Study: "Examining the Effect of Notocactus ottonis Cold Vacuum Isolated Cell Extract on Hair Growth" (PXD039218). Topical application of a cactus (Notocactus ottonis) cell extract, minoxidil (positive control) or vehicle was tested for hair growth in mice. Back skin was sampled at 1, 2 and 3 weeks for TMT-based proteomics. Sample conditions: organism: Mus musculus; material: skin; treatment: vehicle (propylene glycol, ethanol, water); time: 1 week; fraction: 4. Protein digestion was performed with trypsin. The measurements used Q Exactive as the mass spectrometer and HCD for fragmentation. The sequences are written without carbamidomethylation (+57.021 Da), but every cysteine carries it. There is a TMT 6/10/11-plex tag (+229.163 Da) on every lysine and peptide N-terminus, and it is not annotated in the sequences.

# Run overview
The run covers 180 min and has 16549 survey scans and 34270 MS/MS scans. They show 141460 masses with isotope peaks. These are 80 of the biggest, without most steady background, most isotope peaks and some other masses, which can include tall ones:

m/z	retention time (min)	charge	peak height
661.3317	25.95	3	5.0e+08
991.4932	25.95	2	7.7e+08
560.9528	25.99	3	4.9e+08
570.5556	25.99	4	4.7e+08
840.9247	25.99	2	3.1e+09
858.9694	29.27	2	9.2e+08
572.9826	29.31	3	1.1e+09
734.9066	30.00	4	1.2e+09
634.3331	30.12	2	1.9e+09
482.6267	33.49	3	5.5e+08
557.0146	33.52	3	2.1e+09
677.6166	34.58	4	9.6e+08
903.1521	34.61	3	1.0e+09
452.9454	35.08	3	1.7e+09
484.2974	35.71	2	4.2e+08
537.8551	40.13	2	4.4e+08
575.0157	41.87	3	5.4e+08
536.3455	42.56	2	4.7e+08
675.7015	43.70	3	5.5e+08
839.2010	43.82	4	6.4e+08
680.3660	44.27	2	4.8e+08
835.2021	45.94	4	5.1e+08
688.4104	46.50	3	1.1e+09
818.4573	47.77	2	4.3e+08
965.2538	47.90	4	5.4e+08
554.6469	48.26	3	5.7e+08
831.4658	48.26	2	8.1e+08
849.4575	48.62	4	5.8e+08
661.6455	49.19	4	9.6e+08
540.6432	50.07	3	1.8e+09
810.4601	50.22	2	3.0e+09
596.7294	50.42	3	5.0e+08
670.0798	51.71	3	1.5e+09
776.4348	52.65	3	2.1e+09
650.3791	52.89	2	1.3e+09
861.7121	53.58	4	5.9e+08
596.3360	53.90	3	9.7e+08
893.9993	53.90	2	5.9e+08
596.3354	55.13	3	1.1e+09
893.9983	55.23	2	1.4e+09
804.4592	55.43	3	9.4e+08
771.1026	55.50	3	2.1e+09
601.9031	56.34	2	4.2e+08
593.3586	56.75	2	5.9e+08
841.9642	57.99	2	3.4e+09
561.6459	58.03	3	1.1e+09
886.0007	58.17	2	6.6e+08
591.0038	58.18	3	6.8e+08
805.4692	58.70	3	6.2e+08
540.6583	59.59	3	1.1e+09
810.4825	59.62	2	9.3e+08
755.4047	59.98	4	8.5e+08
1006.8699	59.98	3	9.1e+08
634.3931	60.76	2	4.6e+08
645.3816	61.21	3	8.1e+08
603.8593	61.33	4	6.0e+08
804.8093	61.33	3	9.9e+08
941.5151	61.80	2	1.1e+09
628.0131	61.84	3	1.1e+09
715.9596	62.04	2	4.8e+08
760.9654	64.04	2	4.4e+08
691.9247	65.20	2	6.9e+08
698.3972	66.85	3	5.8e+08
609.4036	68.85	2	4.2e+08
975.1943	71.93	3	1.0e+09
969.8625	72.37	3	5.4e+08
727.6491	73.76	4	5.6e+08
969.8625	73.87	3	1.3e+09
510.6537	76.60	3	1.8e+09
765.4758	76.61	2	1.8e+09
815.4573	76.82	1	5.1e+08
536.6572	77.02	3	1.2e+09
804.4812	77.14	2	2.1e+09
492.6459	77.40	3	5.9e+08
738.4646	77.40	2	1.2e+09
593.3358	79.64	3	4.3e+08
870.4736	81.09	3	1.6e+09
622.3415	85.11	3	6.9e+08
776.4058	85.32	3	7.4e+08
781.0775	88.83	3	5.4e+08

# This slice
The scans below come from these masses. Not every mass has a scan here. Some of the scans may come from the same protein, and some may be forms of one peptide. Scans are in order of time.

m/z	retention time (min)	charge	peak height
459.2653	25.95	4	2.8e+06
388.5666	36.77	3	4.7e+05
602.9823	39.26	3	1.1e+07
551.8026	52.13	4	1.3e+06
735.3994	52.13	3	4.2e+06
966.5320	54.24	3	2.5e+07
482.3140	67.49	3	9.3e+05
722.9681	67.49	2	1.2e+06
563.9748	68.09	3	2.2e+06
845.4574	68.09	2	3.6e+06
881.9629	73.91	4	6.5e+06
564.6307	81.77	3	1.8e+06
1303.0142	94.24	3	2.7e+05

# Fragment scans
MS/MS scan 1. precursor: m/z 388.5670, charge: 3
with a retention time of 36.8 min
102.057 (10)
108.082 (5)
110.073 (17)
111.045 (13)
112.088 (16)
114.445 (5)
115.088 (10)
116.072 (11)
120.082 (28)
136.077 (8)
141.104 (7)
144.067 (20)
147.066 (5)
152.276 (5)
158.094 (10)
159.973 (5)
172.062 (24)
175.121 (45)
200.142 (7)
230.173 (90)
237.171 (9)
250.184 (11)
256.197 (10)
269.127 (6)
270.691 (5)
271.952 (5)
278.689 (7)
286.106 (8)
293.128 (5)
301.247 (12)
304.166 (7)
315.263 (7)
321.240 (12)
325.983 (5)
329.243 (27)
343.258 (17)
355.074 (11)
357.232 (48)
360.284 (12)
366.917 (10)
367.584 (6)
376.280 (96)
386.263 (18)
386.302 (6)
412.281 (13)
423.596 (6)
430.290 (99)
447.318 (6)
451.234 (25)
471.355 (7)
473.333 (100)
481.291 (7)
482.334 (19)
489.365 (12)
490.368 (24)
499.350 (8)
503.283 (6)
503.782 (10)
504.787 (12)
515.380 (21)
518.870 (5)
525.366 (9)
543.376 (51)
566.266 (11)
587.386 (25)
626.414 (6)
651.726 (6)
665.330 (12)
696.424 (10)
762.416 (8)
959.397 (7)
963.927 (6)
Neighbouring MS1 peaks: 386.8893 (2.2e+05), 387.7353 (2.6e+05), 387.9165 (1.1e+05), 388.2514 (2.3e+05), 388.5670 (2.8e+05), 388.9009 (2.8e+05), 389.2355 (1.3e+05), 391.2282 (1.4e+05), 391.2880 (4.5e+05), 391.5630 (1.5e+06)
Candidate sequences:
- LRVDFER, very strong
What each peak is: 102.057 immonium E, 112.088 immonium R-NH3, 120.082 immonium F, 158.094 y_1-NH3, 175.121 y_1, 230.173 intact tag, 250.184 b_2++, 304.166 y_2, 315.263 a_1, 343.258 b_1, 357.232 b_4++, 451.234 y_3, 482.334 b_2-NH3, 566.266 y_4, 665.330 y_5, 696.424 b_4-NH3

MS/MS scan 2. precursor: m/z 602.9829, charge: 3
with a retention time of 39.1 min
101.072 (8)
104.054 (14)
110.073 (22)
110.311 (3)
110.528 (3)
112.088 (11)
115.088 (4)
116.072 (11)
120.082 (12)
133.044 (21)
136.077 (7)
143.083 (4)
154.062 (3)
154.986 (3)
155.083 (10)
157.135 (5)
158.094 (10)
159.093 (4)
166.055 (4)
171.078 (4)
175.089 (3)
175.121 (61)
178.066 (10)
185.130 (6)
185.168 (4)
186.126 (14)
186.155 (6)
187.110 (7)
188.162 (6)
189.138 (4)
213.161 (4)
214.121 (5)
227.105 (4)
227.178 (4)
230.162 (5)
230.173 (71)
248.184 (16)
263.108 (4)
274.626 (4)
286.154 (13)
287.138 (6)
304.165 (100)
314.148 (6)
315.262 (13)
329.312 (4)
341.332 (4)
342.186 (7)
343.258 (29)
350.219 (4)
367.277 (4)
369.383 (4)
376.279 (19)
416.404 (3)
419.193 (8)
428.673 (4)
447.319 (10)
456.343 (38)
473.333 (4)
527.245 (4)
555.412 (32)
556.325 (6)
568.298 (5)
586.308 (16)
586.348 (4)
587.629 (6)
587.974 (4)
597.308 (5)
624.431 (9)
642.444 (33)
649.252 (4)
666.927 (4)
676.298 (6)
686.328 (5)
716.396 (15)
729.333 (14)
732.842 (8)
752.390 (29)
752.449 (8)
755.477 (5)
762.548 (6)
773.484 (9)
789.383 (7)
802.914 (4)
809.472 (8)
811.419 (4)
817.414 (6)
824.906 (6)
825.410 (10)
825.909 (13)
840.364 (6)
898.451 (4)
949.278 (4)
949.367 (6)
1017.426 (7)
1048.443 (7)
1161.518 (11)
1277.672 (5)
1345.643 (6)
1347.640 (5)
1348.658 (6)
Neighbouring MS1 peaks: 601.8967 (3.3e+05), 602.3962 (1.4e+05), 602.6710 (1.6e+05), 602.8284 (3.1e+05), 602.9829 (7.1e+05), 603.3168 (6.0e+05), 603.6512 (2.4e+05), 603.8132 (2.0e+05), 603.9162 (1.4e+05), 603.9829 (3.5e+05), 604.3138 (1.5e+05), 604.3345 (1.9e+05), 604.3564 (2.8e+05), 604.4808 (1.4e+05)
Candidate sequences:
- LLVSMCQGNRDER, very strong
What each peak is: 101.072 immonium Q, 104.054 immonium M, 112.088 immonium R-NH3, 133.044 immonium C(cam), 158.094 y_1-NH3, 175.121 y_1, 185.168 internal LV-CO, 187.110 internal VS, 213.161 internal LV, 230.173 intact tag, 286.154 y_2-H2O, 287.138 y_2-NH3, 304.165 y_2, 315.262 a_1, 343.258 b_1, 419.193 y_3, 456.343 b_2, 555.412 b_3, 597.308 prec-NH3+++, 624.431 b_4-H2O, 642.444 b_4, 676.298 y_11++, 729.333 y_6-NH3, 732.842 y_12++, 752.390 b_11++, 755.477 b_5-H2O, 773.484 b_5, 1017.426 y_8-NH3

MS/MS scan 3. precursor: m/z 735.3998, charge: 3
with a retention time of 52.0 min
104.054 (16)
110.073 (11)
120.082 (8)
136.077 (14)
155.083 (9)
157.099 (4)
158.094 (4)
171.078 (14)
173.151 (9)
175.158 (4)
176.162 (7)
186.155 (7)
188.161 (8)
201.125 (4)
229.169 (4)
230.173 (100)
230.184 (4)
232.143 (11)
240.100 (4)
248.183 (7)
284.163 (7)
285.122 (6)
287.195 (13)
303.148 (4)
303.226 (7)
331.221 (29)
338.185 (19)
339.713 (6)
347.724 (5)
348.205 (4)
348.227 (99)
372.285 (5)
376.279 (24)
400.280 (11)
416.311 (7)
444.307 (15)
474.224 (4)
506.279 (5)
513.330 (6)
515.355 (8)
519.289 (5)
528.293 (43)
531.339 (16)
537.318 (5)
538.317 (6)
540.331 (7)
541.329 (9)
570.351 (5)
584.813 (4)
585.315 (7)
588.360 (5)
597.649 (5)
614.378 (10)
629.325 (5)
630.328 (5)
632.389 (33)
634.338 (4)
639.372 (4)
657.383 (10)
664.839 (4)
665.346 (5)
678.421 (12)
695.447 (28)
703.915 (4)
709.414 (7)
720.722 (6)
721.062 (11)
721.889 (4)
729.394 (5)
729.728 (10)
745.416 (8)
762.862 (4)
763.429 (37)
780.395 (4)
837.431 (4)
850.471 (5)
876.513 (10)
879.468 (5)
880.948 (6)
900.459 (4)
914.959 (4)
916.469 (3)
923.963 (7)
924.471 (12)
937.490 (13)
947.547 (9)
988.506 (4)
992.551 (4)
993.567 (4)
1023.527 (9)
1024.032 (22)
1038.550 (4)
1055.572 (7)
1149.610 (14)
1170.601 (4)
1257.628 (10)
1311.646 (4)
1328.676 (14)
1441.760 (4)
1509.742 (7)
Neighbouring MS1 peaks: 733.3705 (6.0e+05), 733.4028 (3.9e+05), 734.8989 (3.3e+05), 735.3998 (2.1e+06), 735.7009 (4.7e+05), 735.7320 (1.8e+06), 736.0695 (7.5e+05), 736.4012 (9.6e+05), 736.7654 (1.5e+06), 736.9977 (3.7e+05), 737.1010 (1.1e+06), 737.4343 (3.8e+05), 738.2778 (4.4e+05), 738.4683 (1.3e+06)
Candidate sequences:
- TLSTMIASDTSGDYRK, very strong
What each peak is: 104.054 immonium M, 136.077 immonium Y, 201.125 internal LS, 230.173 intact tag, 303.226 a_1, 331.221 b_1, 339.713 y_3-NH3++, 348.227 y_3++, 376.279 y_1, 416.311 a_2, 444.307 b_2, 513.330 b_3-H2O, 515.355 y_2-NH3, 519.289 y_7-H2O++, 528.293 y_7++, 531.339 b_3, 614.378 b_4-H2O, 629.325 y_9++, 632.389 b_4, 664.839 y_10++, 665.346 y_10++ isotope, 678.421 y_3-NH3, 695.447 y_3, 729.394 prec-H2O+++, 729.728 prec-NH3+++, 745.416 b_5-H2O, 763.429 b_5, 837.431 y_13++, 850.471 y_5-NH3, 876.513 b_6, 880.948 y_14++, 914.959 b_15++, 937.490 y_15++, 947.547 b_7, 1038.550 y_7-NH3, 1055.572 y_7, 1149.610 b_9, 1170.601 y_8, 1257.628 y_9, 1311.646 y_10-NH3, 1328.676 y_10, 1441.760 y_11, 1509.742 b_13

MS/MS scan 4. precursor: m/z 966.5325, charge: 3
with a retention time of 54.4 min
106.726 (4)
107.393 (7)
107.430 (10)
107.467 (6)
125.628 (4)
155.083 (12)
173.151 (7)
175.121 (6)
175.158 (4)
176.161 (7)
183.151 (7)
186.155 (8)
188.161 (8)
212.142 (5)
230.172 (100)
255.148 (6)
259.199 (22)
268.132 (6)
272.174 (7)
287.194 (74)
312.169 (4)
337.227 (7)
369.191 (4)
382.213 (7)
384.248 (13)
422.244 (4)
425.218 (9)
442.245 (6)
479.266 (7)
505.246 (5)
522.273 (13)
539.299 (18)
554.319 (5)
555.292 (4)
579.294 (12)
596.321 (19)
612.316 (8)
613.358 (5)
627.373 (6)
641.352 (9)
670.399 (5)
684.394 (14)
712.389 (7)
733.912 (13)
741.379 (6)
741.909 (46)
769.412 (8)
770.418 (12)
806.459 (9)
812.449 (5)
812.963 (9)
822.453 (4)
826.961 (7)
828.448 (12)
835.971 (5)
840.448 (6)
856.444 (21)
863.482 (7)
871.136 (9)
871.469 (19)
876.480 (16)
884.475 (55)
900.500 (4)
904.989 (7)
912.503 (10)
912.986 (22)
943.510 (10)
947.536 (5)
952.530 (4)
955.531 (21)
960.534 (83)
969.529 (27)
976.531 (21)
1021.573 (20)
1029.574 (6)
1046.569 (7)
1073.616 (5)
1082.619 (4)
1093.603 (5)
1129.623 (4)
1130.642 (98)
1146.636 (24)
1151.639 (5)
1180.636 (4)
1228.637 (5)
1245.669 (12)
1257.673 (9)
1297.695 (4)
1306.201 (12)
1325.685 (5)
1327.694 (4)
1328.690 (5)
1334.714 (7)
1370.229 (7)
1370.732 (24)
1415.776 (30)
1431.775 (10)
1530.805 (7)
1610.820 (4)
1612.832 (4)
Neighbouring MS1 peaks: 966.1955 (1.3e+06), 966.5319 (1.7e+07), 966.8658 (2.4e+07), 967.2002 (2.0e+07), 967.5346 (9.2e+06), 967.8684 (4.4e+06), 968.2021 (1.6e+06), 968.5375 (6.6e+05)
Candidate sequences: unknown

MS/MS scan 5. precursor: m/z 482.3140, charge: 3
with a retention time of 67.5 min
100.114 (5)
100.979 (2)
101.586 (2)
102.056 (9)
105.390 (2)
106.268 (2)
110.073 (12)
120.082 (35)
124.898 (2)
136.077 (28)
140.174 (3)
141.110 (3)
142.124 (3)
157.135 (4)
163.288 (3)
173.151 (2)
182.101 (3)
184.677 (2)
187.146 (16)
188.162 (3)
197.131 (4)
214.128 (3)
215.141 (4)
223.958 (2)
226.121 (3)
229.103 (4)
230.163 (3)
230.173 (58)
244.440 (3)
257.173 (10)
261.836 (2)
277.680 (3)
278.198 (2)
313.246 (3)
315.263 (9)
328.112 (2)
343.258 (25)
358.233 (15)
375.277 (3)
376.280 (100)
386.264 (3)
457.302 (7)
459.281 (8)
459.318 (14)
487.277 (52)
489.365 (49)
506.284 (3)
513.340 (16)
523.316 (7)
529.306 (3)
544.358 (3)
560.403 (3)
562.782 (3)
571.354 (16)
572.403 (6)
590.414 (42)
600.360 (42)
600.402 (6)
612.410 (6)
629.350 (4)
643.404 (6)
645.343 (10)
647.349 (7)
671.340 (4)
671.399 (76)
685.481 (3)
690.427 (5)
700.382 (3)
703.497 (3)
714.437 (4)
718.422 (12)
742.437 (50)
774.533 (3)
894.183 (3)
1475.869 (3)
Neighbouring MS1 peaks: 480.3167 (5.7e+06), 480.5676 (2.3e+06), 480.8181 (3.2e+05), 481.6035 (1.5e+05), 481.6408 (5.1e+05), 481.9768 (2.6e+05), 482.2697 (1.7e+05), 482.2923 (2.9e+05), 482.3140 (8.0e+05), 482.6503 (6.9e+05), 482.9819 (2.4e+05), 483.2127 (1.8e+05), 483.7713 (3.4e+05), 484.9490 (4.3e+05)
Candidate sequences:
- QELAALTLK, very strong
What each peak is: 102.056 immonium E, 187.146 internal LT-CO, 197.131 internal LT-H2O, 215.141 internal LT, 230.173 intact tag, 358.233 b_1, 376.280 y_1, 459.281 a_2, 487.277 b_2, 489.365 y_2, 544.358 y_8++, 572.403 y_3-H2O, 590.414 y_3, 600.360 b_3, 643.404 a_4, 671.399 b_4, 703.497 y_4, 742.437 b_5, 774.533 y_5

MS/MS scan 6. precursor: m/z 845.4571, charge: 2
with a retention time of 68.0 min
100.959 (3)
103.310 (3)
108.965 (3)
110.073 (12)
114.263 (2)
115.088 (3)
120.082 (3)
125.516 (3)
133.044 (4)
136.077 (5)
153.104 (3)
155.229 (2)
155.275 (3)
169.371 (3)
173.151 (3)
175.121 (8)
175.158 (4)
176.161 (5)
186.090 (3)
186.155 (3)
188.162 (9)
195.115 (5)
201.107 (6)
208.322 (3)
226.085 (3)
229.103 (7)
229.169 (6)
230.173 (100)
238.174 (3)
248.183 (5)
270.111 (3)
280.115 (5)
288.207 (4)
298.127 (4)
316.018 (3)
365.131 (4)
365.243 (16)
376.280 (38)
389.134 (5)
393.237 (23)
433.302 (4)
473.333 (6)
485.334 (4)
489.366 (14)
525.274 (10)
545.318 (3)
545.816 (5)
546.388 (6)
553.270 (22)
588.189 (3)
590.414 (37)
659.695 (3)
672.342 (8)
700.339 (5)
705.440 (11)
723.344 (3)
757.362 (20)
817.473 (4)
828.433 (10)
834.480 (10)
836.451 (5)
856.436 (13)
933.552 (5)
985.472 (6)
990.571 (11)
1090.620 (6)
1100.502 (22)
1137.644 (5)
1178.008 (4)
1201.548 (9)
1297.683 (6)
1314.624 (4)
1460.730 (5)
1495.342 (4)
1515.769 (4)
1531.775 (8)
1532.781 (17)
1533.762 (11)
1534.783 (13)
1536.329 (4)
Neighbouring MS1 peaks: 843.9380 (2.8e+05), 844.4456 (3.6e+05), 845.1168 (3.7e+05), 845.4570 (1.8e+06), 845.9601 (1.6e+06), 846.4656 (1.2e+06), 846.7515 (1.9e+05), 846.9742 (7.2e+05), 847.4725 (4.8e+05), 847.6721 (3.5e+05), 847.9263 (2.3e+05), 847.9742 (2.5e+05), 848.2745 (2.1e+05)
Candidate sequences:
- YCFGVEDTLK, very strong
What each peak is: 120.082 immonium F, 133.044 immonium C(cam), 136.077 immonium Y, 230.173 intact tag, 365.131 internal CFG, 365.243 a_1, 376.280 y_1, 393.237 b_1, 489.366 y_2, 525.274 a_2, 553.270 b_2, 590.414 y_3, 672.342 a_3, 700.339 b_3, 705.440 y_4, 757.362 b_4, 828.433 a_5, 834.480 y_5, 836.451 prec-H2O++, 856.436 b_5, 933.552 y_6, 985.472 b_6, 990.571 y_7, 1100.502 b_7, 1137.644 y_8, 1201.548 b_8, 1297.683 y_9, 1314.624 b_9

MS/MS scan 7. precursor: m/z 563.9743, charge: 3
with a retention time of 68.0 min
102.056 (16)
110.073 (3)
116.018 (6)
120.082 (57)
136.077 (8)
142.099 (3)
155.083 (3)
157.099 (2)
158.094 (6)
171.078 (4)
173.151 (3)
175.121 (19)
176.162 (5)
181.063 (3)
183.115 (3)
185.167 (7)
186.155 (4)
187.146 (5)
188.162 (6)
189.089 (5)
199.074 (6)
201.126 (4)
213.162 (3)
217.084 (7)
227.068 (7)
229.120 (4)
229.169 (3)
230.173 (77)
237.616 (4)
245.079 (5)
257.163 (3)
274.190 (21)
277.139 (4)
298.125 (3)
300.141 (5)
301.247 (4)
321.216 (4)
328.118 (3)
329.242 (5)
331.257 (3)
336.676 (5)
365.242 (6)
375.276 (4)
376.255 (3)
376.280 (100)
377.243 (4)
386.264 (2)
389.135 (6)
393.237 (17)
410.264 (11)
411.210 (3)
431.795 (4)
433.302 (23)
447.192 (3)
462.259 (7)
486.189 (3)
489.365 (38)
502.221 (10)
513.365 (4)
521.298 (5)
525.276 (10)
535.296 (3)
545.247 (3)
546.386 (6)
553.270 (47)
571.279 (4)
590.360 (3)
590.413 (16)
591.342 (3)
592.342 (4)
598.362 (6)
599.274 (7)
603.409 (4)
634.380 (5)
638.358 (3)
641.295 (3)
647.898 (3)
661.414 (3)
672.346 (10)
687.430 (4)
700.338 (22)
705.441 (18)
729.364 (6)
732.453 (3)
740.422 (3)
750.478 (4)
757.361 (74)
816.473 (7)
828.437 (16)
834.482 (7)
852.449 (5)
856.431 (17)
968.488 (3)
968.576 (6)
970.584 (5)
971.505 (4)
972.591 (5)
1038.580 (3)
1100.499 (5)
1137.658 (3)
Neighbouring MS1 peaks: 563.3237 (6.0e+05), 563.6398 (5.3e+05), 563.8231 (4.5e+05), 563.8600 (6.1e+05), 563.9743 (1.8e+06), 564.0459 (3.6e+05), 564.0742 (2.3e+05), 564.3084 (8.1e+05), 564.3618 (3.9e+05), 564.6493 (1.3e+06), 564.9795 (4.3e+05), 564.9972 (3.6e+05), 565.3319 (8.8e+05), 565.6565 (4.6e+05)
Same neutral mass as scan 6, at another charge and at about the same time. Recurring here: that scan's b_4, b_5, b_7, y_1, y_2, y_3, y_4 and y_5.
Candidate sequences:
- YCFGVEDTLK, very strong
What each peak is: 102.056 immonium E, 120.082 immonium F, 136.077 immonium Y, 157.099 internal GV, 189.089 internal DT-CO, 199.074 internal DT-H2O, 201.126 internal VE-CO, 217.084 internal DT, 227.068 internal ED-H2O, 229.120 internal VE, 230.173 intact tag, 245.079 internal ED, 365.242 a_1, 376.280 y_1, 393.237 b_1, 489.365 y_2, 525.276 a_2, 553.270 b_2, 590.413 y_3, 672.346 a_3, 687.430 y_4-H2O, 700.338 b_3, 705.441 y_4, 729.364 a_4, 757.361 b_4, 816.473 y_5-H2O, 828.437 a_5, 834.482 y_5, 856.431 b_5, 1100.499 b_7

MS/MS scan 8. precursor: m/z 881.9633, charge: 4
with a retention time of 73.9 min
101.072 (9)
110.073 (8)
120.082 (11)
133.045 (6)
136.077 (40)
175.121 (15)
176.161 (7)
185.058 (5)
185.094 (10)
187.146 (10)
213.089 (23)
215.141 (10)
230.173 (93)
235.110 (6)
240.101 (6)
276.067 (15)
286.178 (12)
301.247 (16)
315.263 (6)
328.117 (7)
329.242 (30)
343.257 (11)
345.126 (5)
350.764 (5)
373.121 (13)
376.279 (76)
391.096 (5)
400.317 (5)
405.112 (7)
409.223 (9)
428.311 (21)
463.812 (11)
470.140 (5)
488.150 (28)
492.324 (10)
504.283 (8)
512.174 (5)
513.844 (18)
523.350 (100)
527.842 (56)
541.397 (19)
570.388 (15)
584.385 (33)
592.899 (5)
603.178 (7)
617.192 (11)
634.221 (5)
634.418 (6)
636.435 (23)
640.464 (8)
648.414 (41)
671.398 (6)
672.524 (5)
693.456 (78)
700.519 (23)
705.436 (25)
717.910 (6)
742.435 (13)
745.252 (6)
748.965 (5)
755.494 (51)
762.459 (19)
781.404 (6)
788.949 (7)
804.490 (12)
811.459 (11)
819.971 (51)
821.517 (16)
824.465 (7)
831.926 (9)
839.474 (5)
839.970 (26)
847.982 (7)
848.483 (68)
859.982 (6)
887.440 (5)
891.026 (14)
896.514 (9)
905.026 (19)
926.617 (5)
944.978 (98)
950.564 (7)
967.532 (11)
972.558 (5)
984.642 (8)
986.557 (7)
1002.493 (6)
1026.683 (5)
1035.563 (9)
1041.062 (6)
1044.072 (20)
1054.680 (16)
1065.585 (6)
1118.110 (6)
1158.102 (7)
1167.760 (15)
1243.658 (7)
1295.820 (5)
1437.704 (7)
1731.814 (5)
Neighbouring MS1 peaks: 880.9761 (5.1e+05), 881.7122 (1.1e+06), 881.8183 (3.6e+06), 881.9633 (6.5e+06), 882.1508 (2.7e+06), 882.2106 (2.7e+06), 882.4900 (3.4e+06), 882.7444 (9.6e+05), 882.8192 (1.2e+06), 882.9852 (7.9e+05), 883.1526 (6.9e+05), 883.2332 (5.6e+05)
Candidate sequences:
- IKPEGAIQNNDGLYDPDCDEQGLFK as its M+1 isotope, very strong
What each peak is: 101.072 immonium Q, 120.082 immonium F, 133.045 immonium C(cam), 136.077 immonium Y, 185.094 internal DP-CO, 213.089 internal DP, 230.173 intact tag, 276.067 internal DC, 315.263 a_1, 328.117 internal DPD, 343.257 b_1, 350.764 b_2++, 373.121 internal PDC, 376.279 y_1, 391.096 internal DCD, 405.112 internal CDE, 463.812 b_4++, 488.150 internal DPDC, 492.324 b_5++, 523.350 y_2, 527.842 b_6++, 584.385 b_7++, 617.192 internal PDCDE, 636.435 y_3, 648.414 b_8++, 672.524 a_2, 693.456 y_4, 700.519 b_2, 705.436 b_9++, 745.252 internal PDCDEQ, 762.459 b_10++, 804.490 y_5-NH3, 811.459 b_11-NH3++, 819.971 b_11++, 821.517 y_5, 839.474 b_12-H2O++, 839.970 b_12-NH3++, 848.483 b_12++, 896.514 b_13-NH3++, 905.026 b_13++, 926.617 b_4, 950.564 y_6, 986.557 b_14++, 1026.683 a_6, 1035.563 b_15-NH3++, 1044.072 b_15++, 1054.680 b_6, 1065.585 y_7, 1167.760 b_7, 1295.820 b_8, 1437.704 y_10

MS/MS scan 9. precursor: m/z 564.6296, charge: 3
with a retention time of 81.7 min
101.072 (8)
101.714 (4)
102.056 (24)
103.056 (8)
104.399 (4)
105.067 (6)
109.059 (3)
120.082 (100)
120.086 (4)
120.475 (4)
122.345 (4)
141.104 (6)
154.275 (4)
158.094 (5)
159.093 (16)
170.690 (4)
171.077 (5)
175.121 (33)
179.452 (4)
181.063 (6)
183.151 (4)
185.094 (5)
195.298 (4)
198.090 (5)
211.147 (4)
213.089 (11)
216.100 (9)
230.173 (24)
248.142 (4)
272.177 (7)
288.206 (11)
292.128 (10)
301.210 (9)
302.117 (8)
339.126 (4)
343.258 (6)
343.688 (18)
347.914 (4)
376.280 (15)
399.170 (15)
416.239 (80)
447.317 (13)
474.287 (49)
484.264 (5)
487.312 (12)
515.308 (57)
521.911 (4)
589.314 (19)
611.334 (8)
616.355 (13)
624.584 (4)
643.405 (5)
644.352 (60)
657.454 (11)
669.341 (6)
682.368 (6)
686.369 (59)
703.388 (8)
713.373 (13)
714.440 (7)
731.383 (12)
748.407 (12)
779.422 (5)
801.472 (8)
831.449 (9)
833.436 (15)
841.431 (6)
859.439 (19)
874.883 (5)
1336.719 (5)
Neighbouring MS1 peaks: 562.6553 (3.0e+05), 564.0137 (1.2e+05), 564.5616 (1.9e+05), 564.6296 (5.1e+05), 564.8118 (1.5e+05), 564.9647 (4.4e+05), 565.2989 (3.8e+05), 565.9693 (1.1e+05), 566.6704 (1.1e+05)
Candidate sequences:
- ADVESQFPDWIR, very strong
What each peak is: 101.072 immonium Q, 102.056 immonium E, 120.082 immonium F, 158.094 y_1-NH3, 159.093 immonium W, 175.121 y_1, 185.094 internal PD-CO, 198.090 internal SQ-H2O, 213.089 internal PD, 216.100 internal SQ, 230.173 intact tag, 288.206 y_2, 301.210 b_1, 302.117 internal DW, 343.688 y_5++, 399.170 internal PDW, 416.239 b_2, 474.287 y_3, 487.312 a_3, 515.308 b_3, 589.314 y_4, 616.355 a_4, 644.352 b_4, 669.341 y_5-NH3, 686.369 y_5, 703.388 a_5, 713.373 b_5-H2O, 731.383 b_5, 831.449 a_6, 833.436 y_6, 841.431 b_6-H2O, 859.439 b_6

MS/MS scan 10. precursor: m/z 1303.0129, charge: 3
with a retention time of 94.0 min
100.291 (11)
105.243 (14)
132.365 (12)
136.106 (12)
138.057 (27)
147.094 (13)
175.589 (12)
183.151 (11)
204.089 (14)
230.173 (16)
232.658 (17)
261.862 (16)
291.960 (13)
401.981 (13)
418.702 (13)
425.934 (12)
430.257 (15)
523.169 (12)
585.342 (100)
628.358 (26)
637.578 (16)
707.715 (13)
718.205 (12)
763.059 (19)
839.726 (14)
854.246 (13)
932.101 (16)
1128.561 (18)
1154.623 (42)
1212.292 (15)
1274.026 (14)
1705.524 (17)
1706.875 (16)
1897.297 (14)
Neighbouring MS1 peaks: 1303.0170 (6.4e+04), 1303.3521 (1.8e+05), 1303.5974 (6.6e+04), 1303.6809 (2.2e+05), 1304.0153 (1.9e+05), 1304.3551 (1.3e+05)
Candidate sequences:
- AEPTPLASSAPPAGSLYSSPVNSSAPLAEDIDPELAR, weak
What each peak is: 230.173 intact tag, 430.257 b_2, 585.342 y_5, 628.358 b_4, 1128.561 y_10, 1154.623 b_10

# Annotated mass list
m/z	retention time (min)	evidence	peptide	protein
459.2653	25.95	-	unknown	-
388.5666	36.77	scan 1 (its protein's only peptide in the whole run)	LRVDFER	Capn12 (rests on one peptide)
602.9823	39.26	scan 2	LLVSMCQGNRDER	Anxa7
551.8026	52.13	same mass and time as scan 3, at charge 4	TLSTMIASDTSGDYRK	Anxa7
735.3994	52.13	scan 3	TLSTMIASDTSGDYRK	Anxa7
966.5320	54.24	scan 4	unknown	-
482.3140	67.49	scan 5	QELAALTLK	Sun2
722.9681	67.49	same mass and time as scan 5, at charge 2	QELAALTLK	Sun2
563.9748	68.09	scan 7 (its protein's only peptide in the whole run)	YCFGVEDTLK	Etf1 (rests on one peptide)
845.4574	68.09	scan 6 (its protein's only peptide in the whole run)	YCFGVEDTLK	Etf1 (rests on one peptide)
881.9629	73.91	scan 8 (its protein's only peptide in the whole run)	IKPEGAIQNNDGLYDPDCDEQGLFK as its M+1 isotope	Epcam (rests on one peptide)
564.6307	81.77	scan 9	ADVESQFPDWIR	Sun2
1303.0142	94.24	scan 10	AEPTPLASSAPPAGSLYSSPVNSSAPLAEDIDPELAR (uncertain)	Hgs, if the peptide is right

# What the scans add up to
- Scans 2 and 3: 2 peptides of Annexin A7 (Anxa7, Q07076, Mus musculus). These scans cover residues 297-309 and 440-455 of its 463 residues.
- Scans 5 and 9: 2 peptides of SUN domain-containing protein 2 (Sun2, Q8BJS4, Mus musculus). These scans cover residues 437-445 and 465-476 of its 731 residues.